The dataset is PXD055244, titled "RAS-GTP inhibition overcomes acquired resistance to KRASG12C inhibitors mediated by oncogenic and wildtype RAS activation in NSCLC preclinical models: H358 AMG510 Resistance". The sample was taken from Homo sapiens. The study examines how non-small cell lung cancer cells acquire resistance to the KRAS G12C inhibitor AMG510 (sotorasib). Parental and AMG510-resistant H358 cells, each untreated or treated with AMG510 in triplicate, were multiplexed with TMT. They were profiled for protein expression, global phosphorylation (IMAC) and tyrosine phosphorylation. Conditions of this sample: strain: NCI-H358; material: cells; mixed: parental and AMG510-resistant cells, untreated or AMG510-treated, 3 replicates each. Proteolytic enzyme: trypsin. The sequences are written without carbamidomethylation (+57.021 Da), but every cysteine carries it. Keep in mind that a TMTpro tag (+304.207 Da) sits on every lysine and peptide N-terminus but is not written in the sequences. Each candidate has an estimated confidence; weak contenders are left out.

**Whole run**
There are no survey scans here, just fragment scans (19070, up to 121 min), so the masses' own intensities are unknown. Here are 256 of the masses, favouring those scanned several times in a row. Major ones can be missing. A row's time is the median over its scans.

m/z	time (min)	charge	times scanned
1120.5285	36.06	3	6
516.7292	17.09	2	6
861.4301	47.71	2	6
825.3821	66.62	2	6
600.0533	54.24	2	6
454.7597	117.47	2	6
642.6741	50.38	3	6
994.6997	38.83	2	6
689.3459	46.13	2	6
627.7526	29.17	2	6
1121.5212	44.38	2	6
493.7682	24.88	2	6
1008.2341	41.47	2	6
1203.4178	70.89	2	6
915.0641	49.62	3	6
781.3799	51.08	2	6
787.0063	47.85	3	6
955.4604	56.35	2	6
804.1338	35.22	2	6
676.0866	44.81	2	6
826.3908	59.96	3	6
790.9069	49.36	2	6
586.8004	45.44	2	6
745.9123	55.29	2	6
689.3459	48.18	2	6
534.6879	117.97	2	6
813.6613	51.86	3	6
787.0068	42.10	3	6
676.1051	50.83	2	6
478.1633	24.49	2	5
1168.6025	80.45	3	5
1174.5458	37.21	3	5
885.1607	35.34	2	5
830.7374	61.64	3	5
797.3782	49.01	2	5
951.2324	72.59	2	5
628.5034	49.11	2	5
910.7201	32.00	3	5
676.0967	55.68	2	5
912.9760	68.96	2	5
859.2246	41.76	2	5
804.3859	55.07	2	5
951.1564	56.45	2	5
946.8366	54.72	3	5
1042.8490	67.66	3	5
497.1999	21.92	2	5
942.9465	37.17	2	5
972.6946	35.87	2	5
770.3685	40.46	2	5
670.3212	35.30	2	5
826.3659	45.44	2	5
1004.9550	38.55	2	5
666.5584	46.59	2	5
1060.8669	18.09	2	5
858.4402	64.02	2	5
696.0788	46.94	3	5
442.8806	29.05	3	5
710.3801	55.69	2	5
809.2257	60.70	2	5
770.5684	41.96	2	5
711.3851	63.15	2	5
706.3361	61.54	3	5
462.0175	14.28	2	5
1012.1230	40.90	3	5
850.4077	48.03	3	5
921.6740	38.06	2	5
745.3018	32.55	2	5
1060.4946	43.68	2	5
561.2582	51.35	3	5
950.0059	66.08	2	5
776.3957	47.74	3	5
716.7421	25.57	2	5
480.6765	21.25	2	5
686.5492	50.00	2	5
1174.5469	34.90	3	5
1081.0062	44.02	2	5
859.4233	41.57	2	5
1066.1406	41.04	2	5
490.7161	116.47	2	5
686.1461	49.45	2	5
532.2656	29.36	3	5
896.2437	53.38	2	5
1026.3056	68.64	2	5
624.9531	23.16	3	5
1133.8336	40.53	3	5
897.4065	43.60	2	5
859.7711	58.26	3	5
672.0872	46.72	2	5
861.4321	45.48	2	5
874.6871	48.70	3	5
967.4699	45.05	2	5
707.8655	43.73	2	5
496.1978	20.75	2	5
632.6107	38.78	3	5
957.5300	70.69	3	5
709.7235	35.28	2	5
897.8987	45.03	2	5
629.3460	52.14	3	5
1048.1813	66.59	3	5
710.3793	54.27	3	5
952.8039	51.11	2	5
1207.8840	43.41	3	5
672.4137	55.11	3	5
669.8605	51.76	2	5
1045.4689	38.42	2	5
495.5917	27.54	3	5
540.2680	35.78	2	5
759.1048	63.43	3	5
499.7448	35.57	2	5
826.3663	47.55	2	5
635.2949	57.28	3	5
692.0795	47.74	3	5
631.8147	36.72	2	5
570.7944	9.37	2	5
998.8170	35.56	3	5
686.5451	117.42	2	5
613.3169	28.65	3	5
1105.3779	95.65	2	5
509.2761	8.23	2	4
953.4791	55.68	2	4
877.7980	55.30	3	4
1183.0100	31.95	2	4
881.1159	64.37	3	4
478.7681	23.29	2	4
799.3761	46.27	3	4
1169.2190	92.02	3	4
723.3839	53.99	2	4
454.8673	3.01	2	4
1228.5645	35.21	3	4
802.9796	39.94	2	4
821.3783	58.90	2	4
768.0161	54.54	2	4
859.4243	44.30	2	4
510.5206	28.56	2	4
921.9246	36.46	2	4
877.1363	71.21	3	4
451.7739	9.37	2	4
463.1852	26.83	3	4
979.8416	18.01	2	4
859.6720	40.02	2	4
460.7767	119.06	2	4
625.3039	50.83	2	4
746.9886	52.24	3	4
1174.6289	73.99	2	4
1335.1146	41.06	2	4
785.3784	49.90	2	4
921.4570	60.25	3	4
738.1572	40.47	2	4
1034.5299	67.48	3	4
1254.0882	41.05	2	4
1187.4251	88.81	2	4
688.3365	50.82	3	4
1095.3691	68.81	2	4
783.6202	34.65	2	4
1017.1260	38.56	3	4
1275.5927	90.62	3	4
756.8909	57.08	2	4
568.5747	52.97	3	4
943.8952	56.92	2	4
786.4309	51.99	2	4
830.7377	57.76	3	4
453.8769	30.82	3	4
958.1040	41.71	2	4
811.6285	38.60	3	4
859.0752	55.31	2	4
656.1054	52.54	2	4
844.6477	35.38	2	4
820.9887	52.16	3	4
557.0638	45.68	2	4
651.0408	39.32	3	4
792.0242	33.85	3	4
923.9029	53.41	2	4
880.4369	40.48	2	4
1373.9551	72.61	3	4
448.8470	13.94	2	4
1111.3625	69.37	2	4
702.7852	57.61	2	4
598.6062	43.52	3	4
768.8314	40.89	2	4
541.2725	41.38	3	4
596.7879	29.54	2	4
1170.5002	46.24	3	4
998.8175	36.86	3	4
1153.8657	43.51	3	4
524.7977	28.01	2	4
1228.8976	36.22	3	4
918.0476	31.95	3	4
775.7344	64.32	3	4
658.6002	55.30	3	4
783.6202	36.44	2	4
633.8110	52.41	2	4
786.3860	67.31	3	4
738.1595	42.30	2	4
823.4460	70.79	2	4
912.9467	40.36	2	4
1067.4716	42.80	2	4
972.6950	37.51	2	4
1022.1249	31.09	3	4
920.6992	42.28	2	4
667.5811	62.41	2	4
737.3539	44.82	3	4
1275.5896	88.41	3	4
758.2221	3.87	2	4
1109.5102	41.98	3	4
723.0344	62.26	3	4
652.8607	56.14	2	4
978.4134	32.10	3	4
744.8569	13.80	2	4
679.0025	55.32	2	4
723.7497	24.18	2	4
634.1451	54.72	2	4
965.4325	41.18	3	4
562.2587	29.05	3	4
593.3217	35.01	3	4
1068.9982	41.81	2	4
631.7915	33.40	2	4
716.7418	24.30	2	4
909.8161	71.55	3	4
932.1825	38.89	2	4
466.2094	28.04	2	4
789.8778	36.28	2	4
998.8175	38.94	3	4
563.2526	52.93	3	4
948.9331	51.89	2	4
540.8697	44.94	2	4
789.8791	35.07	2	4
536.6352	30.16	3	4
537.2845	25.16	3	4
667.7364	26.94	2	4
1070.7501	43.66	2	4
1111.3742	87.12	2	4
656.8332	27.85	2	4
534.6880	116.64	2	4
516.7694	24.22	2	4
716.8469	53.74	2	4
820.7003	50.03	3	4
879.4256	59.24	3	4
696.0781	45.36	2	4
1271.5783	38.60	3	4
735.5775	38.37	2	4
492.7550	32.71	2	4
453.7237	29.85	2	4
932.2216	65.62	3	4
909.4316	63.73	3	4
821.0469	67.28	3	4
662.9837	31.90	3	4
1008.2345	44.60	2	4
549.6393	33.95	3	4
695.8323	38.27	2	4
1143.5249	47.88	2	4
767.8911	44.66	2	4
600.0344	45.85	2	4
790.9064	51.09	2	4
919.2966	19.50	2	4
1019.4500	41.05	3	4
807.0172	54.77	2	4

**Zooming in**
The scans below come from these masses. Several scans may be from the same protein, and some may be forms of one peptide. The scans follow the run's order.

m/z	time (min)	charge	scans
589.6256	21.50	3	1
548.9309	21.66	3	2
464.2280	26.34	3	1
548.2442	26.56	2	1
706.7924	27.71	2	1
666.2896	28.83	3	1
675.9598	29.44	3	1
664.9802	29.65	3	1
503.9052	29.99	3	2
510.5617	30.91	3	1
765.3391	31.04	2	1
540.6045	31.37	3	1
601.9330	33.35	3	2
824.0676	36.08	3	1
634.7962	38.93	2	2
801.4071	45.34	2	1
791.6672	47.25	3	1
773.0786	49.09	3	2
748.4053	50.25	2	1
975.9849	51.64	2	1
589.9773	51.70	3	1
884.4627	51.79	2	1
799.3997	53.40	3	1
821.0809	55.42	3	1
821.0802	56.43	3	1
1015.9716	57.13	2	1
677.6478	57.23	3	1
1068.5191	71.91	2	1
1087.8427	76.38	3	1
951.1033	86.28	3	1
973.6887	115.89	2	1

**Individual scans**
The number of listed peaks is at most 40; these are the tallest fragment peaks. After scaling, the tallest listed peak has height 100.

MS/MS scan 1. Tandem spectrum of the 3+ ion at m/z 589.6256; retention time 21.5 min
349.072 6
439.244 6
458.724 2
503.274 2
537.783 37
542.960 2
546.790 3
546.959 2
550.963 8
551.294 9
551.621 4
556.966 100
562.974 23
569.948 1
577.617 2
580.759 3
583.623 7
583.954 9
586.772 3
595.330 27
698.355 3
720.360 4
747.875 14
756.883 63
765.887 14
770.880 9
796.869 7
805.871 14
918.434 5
Explained peaks: y5 595.330 | b6²⁺ 439.244 | b7²⁺ 503.274 | b8²⁺ 586.772 | y10-H3PO4²⁺ 546.790 | b8-H3PO4²⁺ 537.783 | b11-H3PO4²⁺ 698.355 | parent-H3PO4³⁺ 556.966 | parent-H2O³⁺ 583.623 | parent-NH3³⁺ 583.954
Peptide call: QGSGSRQS[+79.9663]PSHVR [90%]
From: Hornerin (HRNR, Q86YZ3), a common contaminant

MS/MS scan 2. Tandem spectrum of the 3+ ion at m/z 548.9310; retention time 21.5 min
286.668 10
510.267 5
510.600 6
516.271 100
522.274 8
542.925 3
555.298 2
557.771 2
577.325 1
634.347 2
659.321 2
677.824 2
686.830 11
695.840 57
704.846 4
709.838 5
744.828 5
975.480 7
Explained peaks: y5²⁺ 286.668 | b3 577.325 | b4 634.347 | y5-NH3 555.298 | y12-H3PO4²⁺ 557.771 | b8-H3PO4 975.480 | parent-H3PO4³⁺ 516.271 | parent-H2O³⁺ 542.925
Peptide call: QGSGSGQS[+79.9663]PSRGR [65%] or QGSGS[+79.9663]GQSPSRGR [20%]
These differ only in where the modification sits.
From: Hornerin (HRNR, Q86YZ3), a common contaminant

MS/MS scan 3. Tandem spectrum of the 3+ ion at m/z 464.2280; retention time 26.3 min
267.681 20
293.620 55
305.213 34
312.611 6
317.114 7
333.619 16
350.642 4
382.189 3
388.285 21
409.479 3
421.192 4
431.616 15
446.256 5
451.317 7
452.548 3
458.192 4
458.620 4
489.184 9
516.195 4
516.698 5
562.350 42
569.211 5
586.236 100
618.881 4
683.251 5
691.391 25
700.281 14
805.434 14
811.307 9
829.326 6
Explained peaks: y3 489.184 | y4 586.236 | y4²⁺ 293.620 | y5 700.281 | y5²⁺ 350.642 | b4 691.391 | b5 805.434 | y4-NH3 569.211 | y5-NH3 683.251 | intact tag 305.213
Peptide call: VSEANPS[+79.9663]FR [80%] or VSAENPS[+79.9663]FR [10%]
The peaks leave doubt about the order of one residue pair.
From: Protocadherin beta-2 (PCDHB2, Q9Y5E7) (or a close relative), if the peptide is right

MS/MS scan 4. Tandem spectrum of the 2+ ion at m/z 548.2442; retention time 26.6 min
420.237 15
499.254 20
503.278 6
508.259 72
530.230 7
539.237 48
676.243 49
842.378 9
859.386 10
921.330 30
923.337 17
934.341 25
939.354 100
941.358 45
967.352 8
Explained peaks: y6 676.243 | b1 420.237 | parent-H3PO4²⁺ 499.254 | parent-H2O²⁺ 539.237
Peptide call: DGY[+79.9663]GGSR [25%]
From: RNA-binding motif protein, X chromosome (RBMX, P38159) (or a close relative), if the peptide is right

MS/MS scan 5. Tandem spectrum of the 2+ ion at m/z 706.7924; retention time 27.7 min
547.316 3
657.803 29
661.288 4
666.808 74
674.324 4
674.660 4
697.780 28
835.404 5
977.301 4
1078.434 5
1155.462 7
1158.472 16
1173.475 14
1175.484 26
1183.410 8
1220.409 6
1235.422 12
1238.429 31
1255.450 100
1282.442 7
Explained peaks: b2 547.316 | b4 835.404 | b5 1078.434 | y6-NH3 977.301 | parent-H3PO4²⁺ 657.803 | parent-H2O²⁺ 697.780
Peptide call: NQCQY[+79.9663]CR [98%]
From: COUP transcription factor 2 (NR2F2, P24468) (or a close relative)

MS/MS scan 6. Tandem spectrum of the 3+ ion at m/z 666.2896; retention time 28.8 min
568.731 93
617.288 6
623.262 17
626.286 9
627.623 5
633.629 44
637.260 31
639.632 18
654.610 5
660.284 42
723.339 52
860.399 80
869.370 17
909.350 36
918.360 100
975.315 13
Explained peaks: y6 626.286 | y7 723.339 | y8 860.399 | b6²⁺ 568.731 | b7²⁺ 637.260 | parent-NH3³⁺ 660.284
Peptide call: DRDY[+79.9663]SDHPSGGSYR isolated at M+1 [60%]
From: RNA-binding motif protein, X chromosome (RBMX, P38159) (or a close relative), if the peptide is right

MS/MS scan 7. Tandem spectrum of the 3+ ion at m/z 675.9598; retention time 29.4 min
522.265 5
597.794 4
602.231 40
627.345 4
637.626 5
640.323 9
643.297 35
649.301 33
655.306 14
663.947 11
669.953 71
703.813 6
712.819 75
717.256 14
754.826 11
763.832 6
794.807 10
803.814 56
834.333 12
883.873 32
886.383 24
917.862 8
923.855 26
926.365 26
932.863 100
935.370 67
Explained peaks: y4 602.231 | y5 717.256 | y13²⁺ 803.814 | b3 640.323 | b8²⁺ 597.794 | b9²⁺ 655.306 | b10²⁺ 712.819 | b11²⁺ 834.333 | y13-H2O²⁺ 794.807 | b10-H2O²⁺ 703.813 | b13-NH3²⁺ 917.862 | parent-H3PO4³⁺ 643.297 | parent-H2O³⁺ 669.953
Peptide call: DYGHSSSRDDY[+79.9663]PSR [98%]
From: RNA-binding motif protein, X chromosome (RBMX, P38159) (or a close relative)

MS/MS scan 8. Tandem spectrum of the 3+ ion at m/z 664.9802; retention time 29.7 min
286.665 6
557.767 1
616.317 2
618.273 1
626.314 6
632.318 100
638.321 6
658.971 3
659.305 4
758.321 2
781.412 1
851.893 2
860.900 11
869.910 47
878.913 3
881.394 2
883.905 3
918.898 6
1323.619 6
Explained peaks: y5²⁺ 286.665 | b4 781.412 | b14²⁺ 881.394 | y12-H3PO4²⁺ 557.767 | b11-H3PO4 1323.619 | parent-H3PO4³⁺ 632.318 | parent-H2O³⁺ 658.971 | parent-NH3³⁺ 659.305
Peptide call: YGQQGSGSGQS[+79.9663]PSRGR [45%] or YGQQGS[+79.9663]GSGQSPSRGR [5%] or YGQQGSGS[+79.9663]GQSPSRGR [5%]
These differ only in where the modification sits.
From: Hornerin (HRNR, Q86YZ3), a common contaminant, if the peptide is right

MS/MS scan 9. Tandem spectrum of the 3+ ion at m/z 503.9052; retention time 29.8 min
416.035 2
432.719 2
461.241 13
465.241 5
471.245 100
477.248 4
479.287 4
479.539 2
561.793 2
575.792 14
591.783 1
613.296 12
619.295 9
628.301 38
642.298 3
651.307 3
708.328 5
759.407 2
Explained peaks: y5 651.307 | y6 708.328 | y7²⁺ 432.719 | b2 479.287 | b8-H3PO4²⁺ 575.792 | parent-H3PO4³⁺ 471.245
Peptide call: SSS[+79.9663]RGPYESR [60%] or S[+79.9663]SSRGPYESR [20%] or SS[+79.9663]SRGPYESR [20%]
These differ only in where the modification sits.
From: Hornerin (HRNR, Q86YZ3), a common contaminant

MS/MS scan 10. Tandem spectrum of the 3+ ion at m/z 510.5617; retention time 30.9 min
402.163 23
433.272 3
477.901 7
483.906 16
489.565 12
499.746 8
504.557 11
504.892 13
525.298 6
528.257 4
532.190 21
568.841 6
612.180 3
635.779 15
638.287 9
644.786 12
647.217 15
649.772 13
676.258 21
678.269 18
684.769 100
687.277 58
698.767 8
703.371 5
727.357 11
Explained peaks: y4 532.190 | y5 647.217 | y6²⁺ 402.163 | b2 525.298 | b4 727.357 | b6²⁺ 499.746 | b7²⁺ 528.257 | b8²⁺ 649.772 | parent-H3PO4³⁺ 477.901 | parent-H2O³⁺ 504.557 | parent-H2O³⁺ isotope 504.892
Peptide call: GYSDRDGY[+79.9663]GR [99%]
From: RNA-binding motif protein, X chromosome (RBMX, P38159)

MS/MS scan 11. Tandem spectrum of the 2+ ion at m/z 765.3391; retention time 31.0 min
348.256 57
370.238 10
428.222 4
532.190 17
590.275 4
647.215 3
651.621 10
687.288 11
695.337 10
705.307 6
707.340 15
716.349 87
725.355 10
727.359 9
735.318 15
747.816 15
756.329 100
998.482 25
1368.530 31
The same neutral mass as scan 10, at another charge and at about the same time. Shared peaks include scan 10's b4, y4 and y5.
Explained peaks: y4 532.190 | y5 647.215 | b4 727.359 | b6 998.482 | parent-H3PO4²⁺ 716.349 | parent-H2O²⁺ 756.329
Peptide call: GYSDRDGY[+79.9663]GR [90%]
From: RNA-binding motif protein, X chromosome (RBMX, P38159)

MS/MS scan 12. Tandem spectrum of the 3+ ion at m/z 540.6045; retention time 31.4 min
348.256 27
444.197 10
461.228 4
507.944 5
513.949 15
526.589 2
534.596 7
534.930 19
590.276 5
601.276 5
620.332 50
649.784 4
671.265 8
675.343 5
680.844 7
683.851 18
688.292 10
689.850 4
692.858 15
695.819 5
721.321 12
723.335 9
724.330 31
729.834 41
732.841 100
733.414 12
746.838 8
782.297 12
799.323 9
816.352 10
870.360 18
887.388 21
Explained peaks: y4 688.292 | y5 816.352 | y6 887.388 | y6²⁺ 444.197 | y9²⁺ 601.276 | b3 620.332 | b4 733.414 | y4-NH3 671.265 | y5-NH3 799.323 | y6-NH3 870.360 | parent-H3PO4³⁺ 507.944 | parent-H2O³⁺ 534.596 | parent-NH3³⁺ 534.930
Peptide call: NSNIAQNY[+79.9663]RR [99%]
From: Protein MTSS 2 (MTSS2, Q765P7)

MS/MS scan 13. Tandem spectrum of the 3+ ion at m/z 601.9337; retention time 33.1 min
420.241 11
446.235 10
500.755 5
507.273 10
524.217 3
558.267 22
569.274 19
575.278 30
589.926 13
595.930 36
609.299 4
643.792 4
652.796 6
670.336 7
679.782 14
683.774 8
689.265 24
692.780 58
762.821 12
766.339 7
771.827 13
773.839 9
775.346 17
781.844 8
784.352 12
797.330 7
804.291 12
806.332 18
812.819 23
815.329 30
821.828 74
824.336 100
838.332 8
Explained peaks: y4 446.235 | y5 689.265 | y6 804.291 | y8²⁺ 524.217 | y11²⁺ 692.780 | b1 420.241 | b2 507.273 | b3 670.336 | b6²⁺ 500.755 | b7²⁺ 558.267 | b8²⁺ 679.782 | b10²⁺ 771.827 | y11-H2O²⁺ 683.774 | b10-H2O²⁺ 762.821 | b11-H2O²⁺ 806.332 | parent-H3PO4³⁺ 569.274 | parent-H2O³⁺ 595.930
Peptide call: DSYSSRDY[+79.9663]PSSR [99%]
From: RNA-binding motif protein, X chromosome (RBMX, P38159) (or a close relative)

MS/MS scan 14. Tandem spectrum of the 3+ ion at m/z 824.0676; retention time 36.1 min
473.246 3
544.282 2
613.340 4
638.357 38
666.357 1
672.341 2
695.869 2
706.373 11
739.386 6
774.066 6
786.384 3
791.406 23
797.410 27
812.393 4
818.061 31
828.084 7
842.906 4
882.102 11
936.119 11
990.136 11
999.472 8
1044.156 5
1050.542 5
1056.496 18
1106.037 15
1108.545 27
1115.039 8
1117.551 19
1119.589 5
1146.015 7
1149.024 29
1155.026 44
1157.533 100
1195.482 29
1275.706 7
Explained peaks: y4 473.246 | y5 544.282 | y6 672.341 | y7 786.384 | y9 1275.706 | y9²⁺ 638.357 | y10²⁺ 695.869 | y11²⁺ 739.386 | b7 1195.482 | b9²⁺ 842.906 | b12²⁺ 999.472 | b13²⁺ 1056.496 | parent-H3PO4³⁺ 791.406 | parent-H2O³⁺ 818.061
Peptide call: SQTY[+79.9663]ESDGKNQANPSR [98%]
From: Disintegrin and metalloproteinase domain-containing protein 9 (ADAM9, Q13443)

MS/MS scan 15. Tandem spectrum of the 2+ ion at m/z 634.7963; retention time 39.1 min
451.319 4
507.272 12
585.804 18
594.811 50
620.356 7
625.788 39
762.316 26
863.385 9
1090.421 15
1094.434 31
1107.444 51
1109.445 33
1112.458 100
Explained peaks: y6 762.316 | b2 507.272 | b3 620.356 | b4 863.385 | parent-H3PO4²⁺ 585.804 | parent-H2O²⁺ 625.788
Peptide call: SDLY[+79.9663]SSGR [90%]
From: RNA-binding motif protein, X chromosome (RBMX, P38159)

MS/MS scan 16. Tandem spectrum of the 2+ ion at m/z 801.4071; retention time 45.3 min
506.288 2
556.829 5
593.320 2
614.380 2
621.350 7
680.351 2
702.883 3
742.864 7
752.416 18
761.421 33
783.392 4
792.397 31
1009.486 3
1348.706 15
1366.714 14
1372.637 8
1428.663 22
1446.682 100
Explained peaks: y5 1009.486 | b2 506.288 | b3 593.320 | b4 680.351 | b5²⁺ 556.829 | b6²⁺ 621.350 | b7²⁺ 742.864 | parent-H3PO4²⁺ 752.416 | parent-H2O²⁺ 792.397
Peptide call: SNSSKEY[+79.9663]V [99%]
From: Claudin-7 (CLDN7, O95471)

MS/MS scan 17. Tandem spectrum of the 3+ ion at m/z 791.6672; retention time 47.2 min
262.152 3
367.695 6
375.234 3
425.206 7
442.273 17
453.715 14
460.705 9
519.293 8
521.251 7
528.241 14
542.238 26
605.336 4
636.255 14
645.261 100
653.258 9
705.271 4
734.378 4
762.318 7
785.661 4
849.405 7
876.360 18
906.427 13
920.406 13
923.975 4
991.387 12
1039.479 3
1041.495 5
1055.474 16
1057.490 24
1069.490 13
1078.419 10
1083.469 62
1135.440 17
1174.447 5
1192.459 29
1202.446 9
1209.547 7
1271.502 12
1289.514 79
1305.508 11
Explained peaks: none made
Peptide call: unidentified

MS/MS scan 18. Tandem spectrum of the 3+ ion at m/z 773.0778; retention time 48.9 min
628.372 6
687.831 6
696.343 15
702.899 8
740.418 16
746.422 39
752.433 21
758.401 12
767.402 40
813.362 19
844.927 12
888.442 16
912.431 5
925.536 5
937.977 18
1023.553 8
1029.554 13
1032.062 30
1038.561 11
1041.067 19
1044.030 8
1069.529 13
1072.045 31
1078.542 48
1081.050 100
Explained peaks: y6 813.362 | y7 912.431 | y11²⁺ 696.343 | y14²⁺ 844.927 | y15²⁺ 888.442 | y16²⁺ 937.977 | b3 628.372 | b6 925.536 | b10²⁺ 702.899 | b11²⁺ 752.433 | y11-NH3²⁺ 687.831
Peptide call: HVSPVTPPREVPIY[+79.9663]ANR isolated at M+1 [90%]
From: Disintegrin and metalloproteinase domain-containing protein 9 (ADAM9, Q13443)

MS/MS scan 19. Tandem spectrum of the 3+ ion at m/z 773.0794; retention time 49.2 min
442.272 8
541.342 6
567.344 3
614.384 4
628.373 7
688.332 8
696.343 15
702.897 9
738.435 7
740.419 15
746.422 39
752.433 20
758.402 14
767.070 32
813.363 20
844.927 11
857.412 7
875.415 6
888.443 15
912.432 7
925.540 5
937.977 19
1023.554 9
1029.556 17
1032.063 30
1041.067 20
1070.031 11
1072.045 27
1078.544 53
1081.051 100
Explained peaks: y6 813.363 | y7 912.432 | y11²⁺ 696.343 | y14²⁺ 844.927 | y15²⁺ 888.443 | y16²⁺ 937.977 | b1 442.272 | b2 541.342 | b3 628.373 | b6 925.540 | b10²⁺ 702.897 | b11²⁺ 752.433 | parent-NH3³⁺ 767.070
Peptide call: HVSPVTPPREVPIY[+79.9663]ANR isolated at M+1 [90%]
From: Disintegrin and metalloproteinase domain-containing protein 9 (ADAM9, Q13443)

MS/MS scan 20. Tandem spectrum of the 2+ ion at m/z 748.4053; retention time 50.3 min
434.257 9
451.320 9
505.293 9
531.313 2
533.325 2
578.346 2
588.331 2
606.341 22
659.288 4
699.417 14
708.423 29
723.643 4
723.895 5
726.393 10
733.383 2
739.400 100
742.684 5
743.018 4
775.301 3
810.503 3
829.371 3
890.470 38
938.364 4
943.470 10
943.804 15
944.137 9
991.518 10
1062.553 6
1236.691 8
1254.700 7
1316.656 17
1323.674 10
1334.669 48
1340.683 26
Explained peaks: y1 451.320 | y4 890.470 | y5 991.518 | y6 1062.553 | b1 434.257 | b2 505.293 | b3 606.341 | b3-H2O 588.331 | a3 578.346 | parent-H3PO4²⁺ 699.417 | parent-H2O²⁺ 739.400
Peptide call: EATPY[+79.9663]VK [95%]
From: Beta-1-syntrophin (SNTB1, Q13884)

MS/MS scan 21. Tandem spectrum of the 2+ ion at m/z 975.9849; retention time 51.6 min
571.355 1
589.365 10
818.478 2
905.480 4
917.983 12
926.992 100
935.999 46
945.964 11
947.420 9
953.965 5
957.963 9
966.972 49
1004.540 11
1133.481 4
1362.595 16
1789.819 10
Explained peaks: y5 589.365 | y7 947.420 | y9 1133.481 | b6 818.478 | b8 1004.540 | b10 1362.595 | y5-H2O 571.355 | parent-H3PO4²⁺ 926.992 | parent-H2O²⁺ 966.972
Peptide call: GGVGSRADY[+79.9663]DTLSLR [60%]
From: Plakophilin-3 (PKP3, Q9Y446), if the peptide is right

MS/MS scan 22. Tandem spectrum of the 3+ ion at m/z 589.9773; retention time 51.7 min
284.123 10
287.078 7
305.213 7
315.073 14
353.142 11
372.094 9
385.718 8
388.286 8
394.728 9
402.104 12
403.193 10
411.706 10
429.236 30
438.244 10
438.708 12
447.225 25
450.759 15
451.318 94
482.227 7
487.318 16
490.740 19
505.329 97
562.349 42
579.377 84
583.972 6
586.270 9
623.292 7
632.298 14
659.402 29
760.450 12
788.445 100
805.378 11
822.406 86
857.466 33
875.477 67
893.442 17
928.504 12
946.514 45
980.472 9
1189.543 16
Explained peaks: y1 451.318 | y2 579.377 | y3 822.406 | y3²⁺ 411.706 | y4 893.442 | y4²⁺ 447.225 | y5 980.472 | y5²⁺ 490.740 | y8²⁺ 632.298 | b2 505.329 | b4 659.402 | b5 788.445 | b6 875.477 | b7 946.514 | b8 1189.543 | y2-NH3 562.349 | y3-NH3 805.378 | y3-NH3²⁺ 403.193 | y4-NH3²⁺ 438.708 | y5-NH3²⁺ 482.227 | y8-H2O²⁺ 623.292 | b2-H2O 487.318 | b6-H2O 857.466 | b7-H2O 928.504 | a5 760.450 | parent-H2O³⁺ 583.972 | internal PGE 284.123 | internal AY[+79.9663]-CO 287.078 | internal AY[+79.9663] 315.073 | internal Y[+79.9663]Q 372.094 | internal SAY[+79.9663] 402.104 | intact tag 305.213
Peptide call: LSPGESAY[+79.9663]QK [99%]
From: Phostensin (PPP1R18, Q6NYC8)

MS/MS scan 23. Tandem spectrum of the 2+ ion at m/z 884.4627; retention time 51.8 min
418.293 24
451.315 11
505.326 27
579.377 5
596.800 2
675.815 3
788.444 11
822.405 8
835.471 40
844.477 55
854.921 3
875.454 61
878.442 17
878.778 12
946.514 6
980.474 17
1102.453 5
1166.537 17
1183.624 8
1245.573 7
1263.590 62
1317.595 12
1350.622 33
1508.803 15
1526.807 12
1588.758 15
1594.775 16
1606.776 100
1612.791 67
The same neutral mass as scan 22, at another charge and at about the same time. Recurring here: scan 22's b2, b5, b7, y1, y2, y3 and y5.
Explained peaks: y1 451.315 | y2 579.377 | y3 822.405 | y5 980.474 | y7 1166.537 | y8 1263.590 | y9 1350.622 | y9²⁺ 675.815 | b1 418.293 | b2 505.326 | b5 788.444 | b7 946.514 | b9 1317.595 | y8-H2O 1245.573 | parent-H3PO4²⁺ 835.471 | parent-H2O²⁺ 875.454
Peptide call: LSPGESAY[+79.9663]QK [99%]
From: Phostensin (PPP1R18, Q6NYC8)

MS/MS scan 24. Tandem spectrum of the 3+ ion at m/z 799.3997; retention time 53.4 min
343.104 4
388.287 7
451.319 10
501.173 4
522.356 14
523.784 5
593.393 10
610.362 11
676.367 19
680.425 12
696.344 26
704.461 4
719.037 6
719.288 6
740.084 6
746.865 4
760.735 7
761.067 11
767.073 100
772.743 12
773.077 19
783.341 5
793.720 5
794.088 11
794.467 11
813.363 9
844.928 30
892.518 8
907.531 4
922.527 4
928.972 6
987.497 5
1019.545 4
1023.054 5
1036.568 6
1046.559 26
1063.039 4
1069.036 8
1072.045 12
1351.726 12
Explained peaks: y6 813.363 | y11²⁺ 696.344 | y12²⁺ 746.865 | y14²⁺ 844.928 | y16-H3PO4²⁺ 928.972 | b3-H3PO4 610.362 | b6-H3PO4 907.531 | b6-H2O 987.497 | parent-NH3³⁺ 793.720
Peptide call: HVS[+79.9663]PVTPPREVPIY[+79.9663]ANR [90%]
From: Disintegrin and metalloproteinase domain-containing protein 9 (ADAM9, Q13443)

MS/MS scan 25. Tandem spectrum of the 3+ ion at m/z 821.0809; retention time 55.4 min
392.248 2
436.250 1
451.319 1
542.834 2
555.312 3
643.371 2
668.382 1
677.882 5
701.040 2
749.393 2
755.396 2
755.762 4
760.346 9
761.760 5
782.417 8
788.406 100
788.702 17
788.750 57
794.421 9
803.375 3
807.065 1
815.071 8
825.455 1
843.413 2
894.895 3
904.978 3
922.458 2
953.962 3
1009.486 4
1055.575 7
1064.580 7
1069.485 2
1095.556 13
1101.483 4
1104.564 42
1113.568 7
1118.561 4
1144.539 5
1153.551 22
Explained peaks: y4 922.458 | y5 1009.486 | y10²⁺ 953.962 | b1 392.248 | b2 555.312 | b4²⁺ 542.834 | b6²⁺ 643.371 | y10-H3PO4²⁺ 904.978 | b7-H3PO4²⁺ 677.882 | parent-H2O³⁺ 815.071
Peptide call: SYPKSNS[+79.9663]SKEY[+79.9663]V [80%] or SYPKS[+79.9663]NSSKEY[+79.9663]V [15%]
These differ only in where the modification sits.
From: Claudin-7 (CLDN7, O95471)

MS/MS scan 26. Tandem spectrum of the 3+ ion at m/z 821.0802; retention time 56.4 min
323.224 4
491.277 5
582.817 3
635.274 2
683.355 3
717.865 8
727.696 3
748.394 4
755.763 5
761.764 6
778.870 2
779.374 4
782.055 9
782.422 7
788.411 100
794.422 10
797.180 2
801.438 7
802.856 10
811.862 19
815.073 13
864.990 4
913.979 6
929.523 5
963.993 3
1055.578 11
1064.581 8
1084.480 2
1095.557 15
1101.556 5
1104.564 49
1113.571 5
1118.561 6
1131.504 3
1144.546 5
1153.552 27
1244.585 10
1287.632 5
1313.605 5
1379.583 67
Explained peaks: y5 929.523 | y10²⁺ 913.979 | b2 635.274 | b4²⁺ 582.817 | b6²⁺ 683.355 | y10-H3PO4²⁺ 864.990 | b7-H3PO4²⁺ 717.865 | parent-H3PO4³⁺ 788.411 | parent-H2O³⁺ 815.073
Peptide call: SY[+79.9663]PKSNS[+79.9663]SKEYV [60%] or SY[+79.9663]PKS[+79.9663]NSSKEYV [20%]
These differ only in where the modification sits.
From: Claudin-7 (CLDN7, O95471), if the peptide is right

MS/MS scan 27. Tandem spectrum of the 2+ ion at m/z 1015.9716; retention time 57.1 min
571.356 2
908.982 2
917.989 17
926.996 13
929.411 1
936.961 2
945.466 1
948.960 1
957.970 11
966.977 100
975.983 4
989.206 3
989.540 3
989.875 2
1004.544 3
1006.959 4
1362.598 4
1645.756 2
Explained peaks: b8 1004.544 | b10 1362.598 | y5-H3PO4 571.356 | y7-H3PO4 929.411 | b13-H3PO4 1645.756 | parent-H3PO4²⁺ 966.977 | parent-H2O²⁺ 1006.959
Peptide call: GGVGSRADY[+79.9663]DTLS[+79.9663]LR [35%] or GGVGSRADY[+79.9663]DT[+79.9663]LSLR [20%]
These differ only in where the modification sits.
From: Plakophilin-3 (PKP3, Q9Y446), if the peptide is right

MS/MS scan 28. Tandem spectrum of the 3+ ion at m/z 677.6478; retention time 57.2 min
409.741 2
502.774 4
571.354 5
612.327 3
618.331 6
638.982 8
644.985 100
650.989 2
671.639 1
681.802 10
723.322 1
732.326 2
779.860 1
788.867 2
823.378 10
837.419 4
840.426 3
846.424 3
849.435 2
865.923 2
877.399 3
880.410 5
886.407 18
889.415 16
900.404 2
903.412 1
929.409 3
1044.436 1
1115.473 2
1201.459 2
Explained peaks: b6²⁺ 409.741 | b8²⁺ 502.774 | b10²⁺ 681.802 | b11²⁺ 732.326 | b12²⁺ 788.867 | y5-H3PO4 571.354 | y7-H3PO4 929.409 | y8-H3PO4 1044.436 | y9-H3PO4 1115.473 | b11-H2O²⁺ 723.322 | b12-H2O²⁺ 779.860 | b13-H3PO4²⁺ 823.378 | parent-H3PO4³⁺ 644.985 | parent-H2O³⁺ 671.639
Peptide call: GGVGSRADY[+79.9663]DTLS[+79.9663]LR [70%] or GGVGSRADY[+79.9663]DT[+79.9663]LSLR [30%]
These differ only in where the modification sits.
From: Plakophilin-3 (PKP3, Q9Y446)

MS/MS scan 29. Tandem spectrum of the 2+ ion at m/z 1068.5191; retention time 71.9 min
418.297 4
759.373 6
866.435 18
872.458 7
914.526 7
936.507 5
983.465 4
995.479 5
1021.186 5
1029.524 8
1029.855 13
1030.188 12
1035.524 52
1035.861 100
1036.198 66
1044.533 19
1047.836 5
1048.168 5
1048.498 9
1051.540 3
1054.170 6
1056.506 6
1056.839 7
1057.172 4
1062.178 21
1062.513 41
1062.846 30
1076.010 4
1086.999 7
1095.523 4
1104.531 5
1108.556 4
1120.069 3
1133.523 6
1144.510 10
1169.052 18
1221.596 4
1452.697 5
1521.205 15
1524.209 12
Explained peaks: y8 866.435 | y9 995.479 | y10 1108.556 | y13 1452.697
Peptide call: S[+79.9663]LVSEQLEPAATSTYR [55%] or SLVS[+79.9663]EQLEPAATSTYR [5%]
These differ only in where the modification sits.
From: Plakophilin-3 (PKP3, Q9Y446), if the peptide is right

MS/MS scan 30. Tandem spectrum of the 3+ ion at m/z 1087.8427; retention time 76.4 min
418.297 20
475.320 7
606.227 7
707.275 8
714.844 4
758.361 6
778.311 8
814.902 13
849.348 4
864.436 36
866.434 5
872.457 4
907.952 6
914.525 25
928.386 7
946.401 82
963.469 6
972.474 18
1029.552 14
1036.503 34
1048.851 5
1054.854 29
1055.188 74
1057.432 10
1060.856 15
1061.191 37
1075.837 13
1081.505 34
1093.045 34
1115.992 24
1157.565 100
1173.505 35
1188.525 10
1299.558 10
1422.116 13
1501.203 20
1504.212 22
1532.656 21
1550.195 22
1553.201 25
Explained peaks: y4 606.227 | y5 707.275 | y6 778.311 | y7 849.348 | y8 946.401 | y10 1188.525 | y13 1532.656 | y18²⁺ 1115.992 | y19²⁺ 1173.505 | b1 418.297 | b2 475.320 | b7 914.525 | b8 1029.552 | b10²⁺ 714.844 | b11²⁺ 758.361 | b12²⁺ 814.902 | b13²⁺ 864.436 | b14²⁺ 907.952 | b15²⁺ 972.474 | b16²⁺ 1036.503 | b17²⁺ 1093.045 | b18²⁺ 1157.565 | y8-H2O 928.386 | y9-H2O 1057.432 | y11-NH3 1299.558 | b15-H2O²⁺ 963.469 | parent-NH3³⁺ 1081.505
Peptide call: LGPGGLDDRY[+79.9663]SLVSEQLEPAATSTY[+79.9663]R isolated at M+2 [90%]
From: Plakophilin-3 (PKP3, Q9Y446)

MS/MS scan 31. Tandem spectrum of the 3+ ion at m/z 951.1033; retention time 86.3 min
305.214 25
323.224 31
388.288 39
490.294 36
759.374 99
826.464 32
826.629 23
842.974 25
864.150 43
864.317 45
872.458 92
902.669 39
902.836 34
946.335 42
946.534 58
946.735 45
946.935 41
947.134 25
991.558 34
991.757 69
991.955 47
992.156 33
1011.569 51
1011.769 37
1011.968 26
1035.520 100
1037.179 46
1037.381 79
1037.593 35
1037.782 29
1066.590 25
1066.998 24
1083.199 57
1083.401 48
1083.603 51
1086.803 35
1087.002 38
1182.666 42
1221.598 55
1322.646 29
Explained peaks: y6 759.374 | y7 872.458 | y8 1035.520 | y9 1221.598 | y10 1322.646 | intact tag 305.214
Peptide call: VS[+79.9663]QDDPEVQFTWYINNEQVR [75%]

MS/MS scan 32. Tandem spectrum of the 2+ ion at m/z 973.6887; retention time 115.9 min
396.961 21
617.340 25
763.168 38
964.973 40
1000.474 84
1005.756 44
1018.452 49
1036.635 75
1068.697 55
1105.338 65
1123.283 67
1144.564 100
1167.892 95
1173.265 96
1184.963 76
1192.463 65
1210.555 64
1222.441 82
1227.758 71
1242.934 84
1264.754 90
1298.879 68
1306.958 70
Explained peaks: none made
Peptide call: no confident match

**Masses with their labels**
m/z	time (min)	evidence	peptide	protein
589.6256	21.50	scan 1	QGSGSRQS[+79.9663]PSHVR	HRNR, a contaminant
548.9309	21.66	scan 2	QGSGSGQS[+79.9663]PSRGR (site uncertain)	HRNR, a contaminant
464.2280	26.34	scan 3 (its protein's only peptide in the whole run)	VSEANPS[+79.9663]FR (uncertain)	PCDHB2 (or a close relative), if the peptide is right (rests on one peptide)
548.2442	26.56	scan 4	DGY[+79.9663]GGSR (only a guess)	RBMX (or a close relative), if the peptide is right
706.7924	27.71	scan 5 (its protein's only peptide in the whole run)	NQCQY[+79.9663]CR	NR2F2 (or a close relative) (rests on one peptide)
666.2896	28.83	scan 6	DRDY[+79.9663]SDHPSGGSYR isolated at M+1 (uncertain)	RBMX (or a close relative), if the peptide is right
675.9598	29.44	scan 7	DYGHSSSRDDY[+79.9663]PSR	RBMX (or a close relative)
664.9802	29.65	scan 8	YGQQGSGSGQS[+79.9663]PSRGR (only a guess)	HRNR, a contaminant, if the peptide is right
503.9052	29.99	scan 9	SSS[+79.9663]RGPYESR (site uncertain)	HRNR, a contaminant
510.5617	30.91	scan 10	GYSDRDGY[+79.9663]GR	RBMX
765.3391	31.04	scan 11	GYSDRDGY[+79.9663]GR	RBMX
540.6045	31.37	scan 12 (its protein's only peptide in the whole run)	NSNIAQNY[+79.9663]RR	MTSS2 (rests on one peptide)
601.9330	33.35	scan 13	DSYSSRDY[+79.9663]PSSR	RBMX (or a close relative)
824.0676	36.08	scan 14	SQTY[+79.9663]ESDGKNQANPSR	ADAM9
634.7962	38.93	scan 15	SDLY[+79.9663]SSGR	RBMX
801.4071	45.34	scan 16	SNSSKEY[+79.9663]V	CLDN7
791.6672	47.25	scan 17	no label	-
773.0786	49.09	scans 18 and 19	HVSPVTPPREVPIY[+79.9663]ANR isolated at M+1	ADAM9
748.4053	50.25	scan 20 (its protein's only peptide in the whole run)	EATPY[+79.9663]VK	SNTB1 (rests on one peptide)
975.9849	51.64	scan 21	GGVGSRADY[+79.9663]DTLSLR (uncertain)	PKP3, if the peptide is right
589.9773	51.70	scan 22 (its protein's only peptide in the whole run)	LSPGESAY[+79.9663]QK	PPP1R18 (rests on one peptide)
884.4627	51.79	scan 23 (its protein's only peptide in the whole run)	LSPGESAY[+79.9663]QK	PPP1R18 (rests on one peptide)
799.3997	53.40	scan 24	HVS[+79.9663]PVTPPREVPIY[+79.9663]ANR	ADAM9
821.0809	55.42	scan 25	SYPKSNS[+79.9663]SKEY[+79.9663]V (site uncertain)	CLDN7
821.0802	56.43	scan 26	SY[+79.9663]PKSNS[+79.9663]SKEYV (uncertain)	CLDN7, if the peptide is right
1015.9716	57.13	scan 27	GGVGSRADY[+79.9663]DTLS[+79.9663]LR (only a guess)	PKP3, if the peptide is right
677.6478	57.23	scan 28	GGVGSRADY[+79.9663]DTLS[+79.9663]LR (site uncertain)	PKP3
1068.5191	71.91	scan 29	S[+79.9663]LVSEQLEPAATSTYR (uncertain)	PKP3, if the peptide is right
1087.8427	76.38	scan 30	LGPGGLDDRY[+79.9663]SLVSEQLEPAATSTY[+79.9663]R isolated at M+2	PKP3
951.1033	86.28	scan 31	VS[+79.9663]QDDPEVQFTWYINNEQVR (uncertain)	-
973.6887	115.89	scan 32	no label	-

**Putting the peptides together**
- Scans 1, 2 and 9: 3 peptides of Hornerin (HRNR, Q86YZ3), a common contaminant. These scans cover residues 299-311, 652-664 and 1268-1277 of its 2850 residues. Scan 8 may belong here too.
- Scans 7, 10, 11, 13 and 15: 4 peptides of RNA-binding motif protein, X chromosome (RBMX, P38159). These scans cover residues 218-229, 245-268 and 332-339 of its 391 residues. 2 of the peptides could also come from a close relative. Scans 4 and 6 may belong here too.
- Scans 14, 18, 19 and 24: 2 peptides of Disintegrin and metalloproteinase domain-containing protein 9 (ADAM9, Q13443). These scans cover residues 733-748 and 756-772 of its 819 residues.
- Scans 16 and 25: 2 peptides of Claudin-7 (CLDN7, O95471). These scans cover residues 200-211 of its 211 residues. Scan 26 may belong here too.
- Scans 28 and 30: 2 peptides of Plakophilin-3 (PKP3, Q9Y446). These scans cover residues 168-182 and 186-211 of its 797 residues. Scans 21, 27 and 29 may belong here too.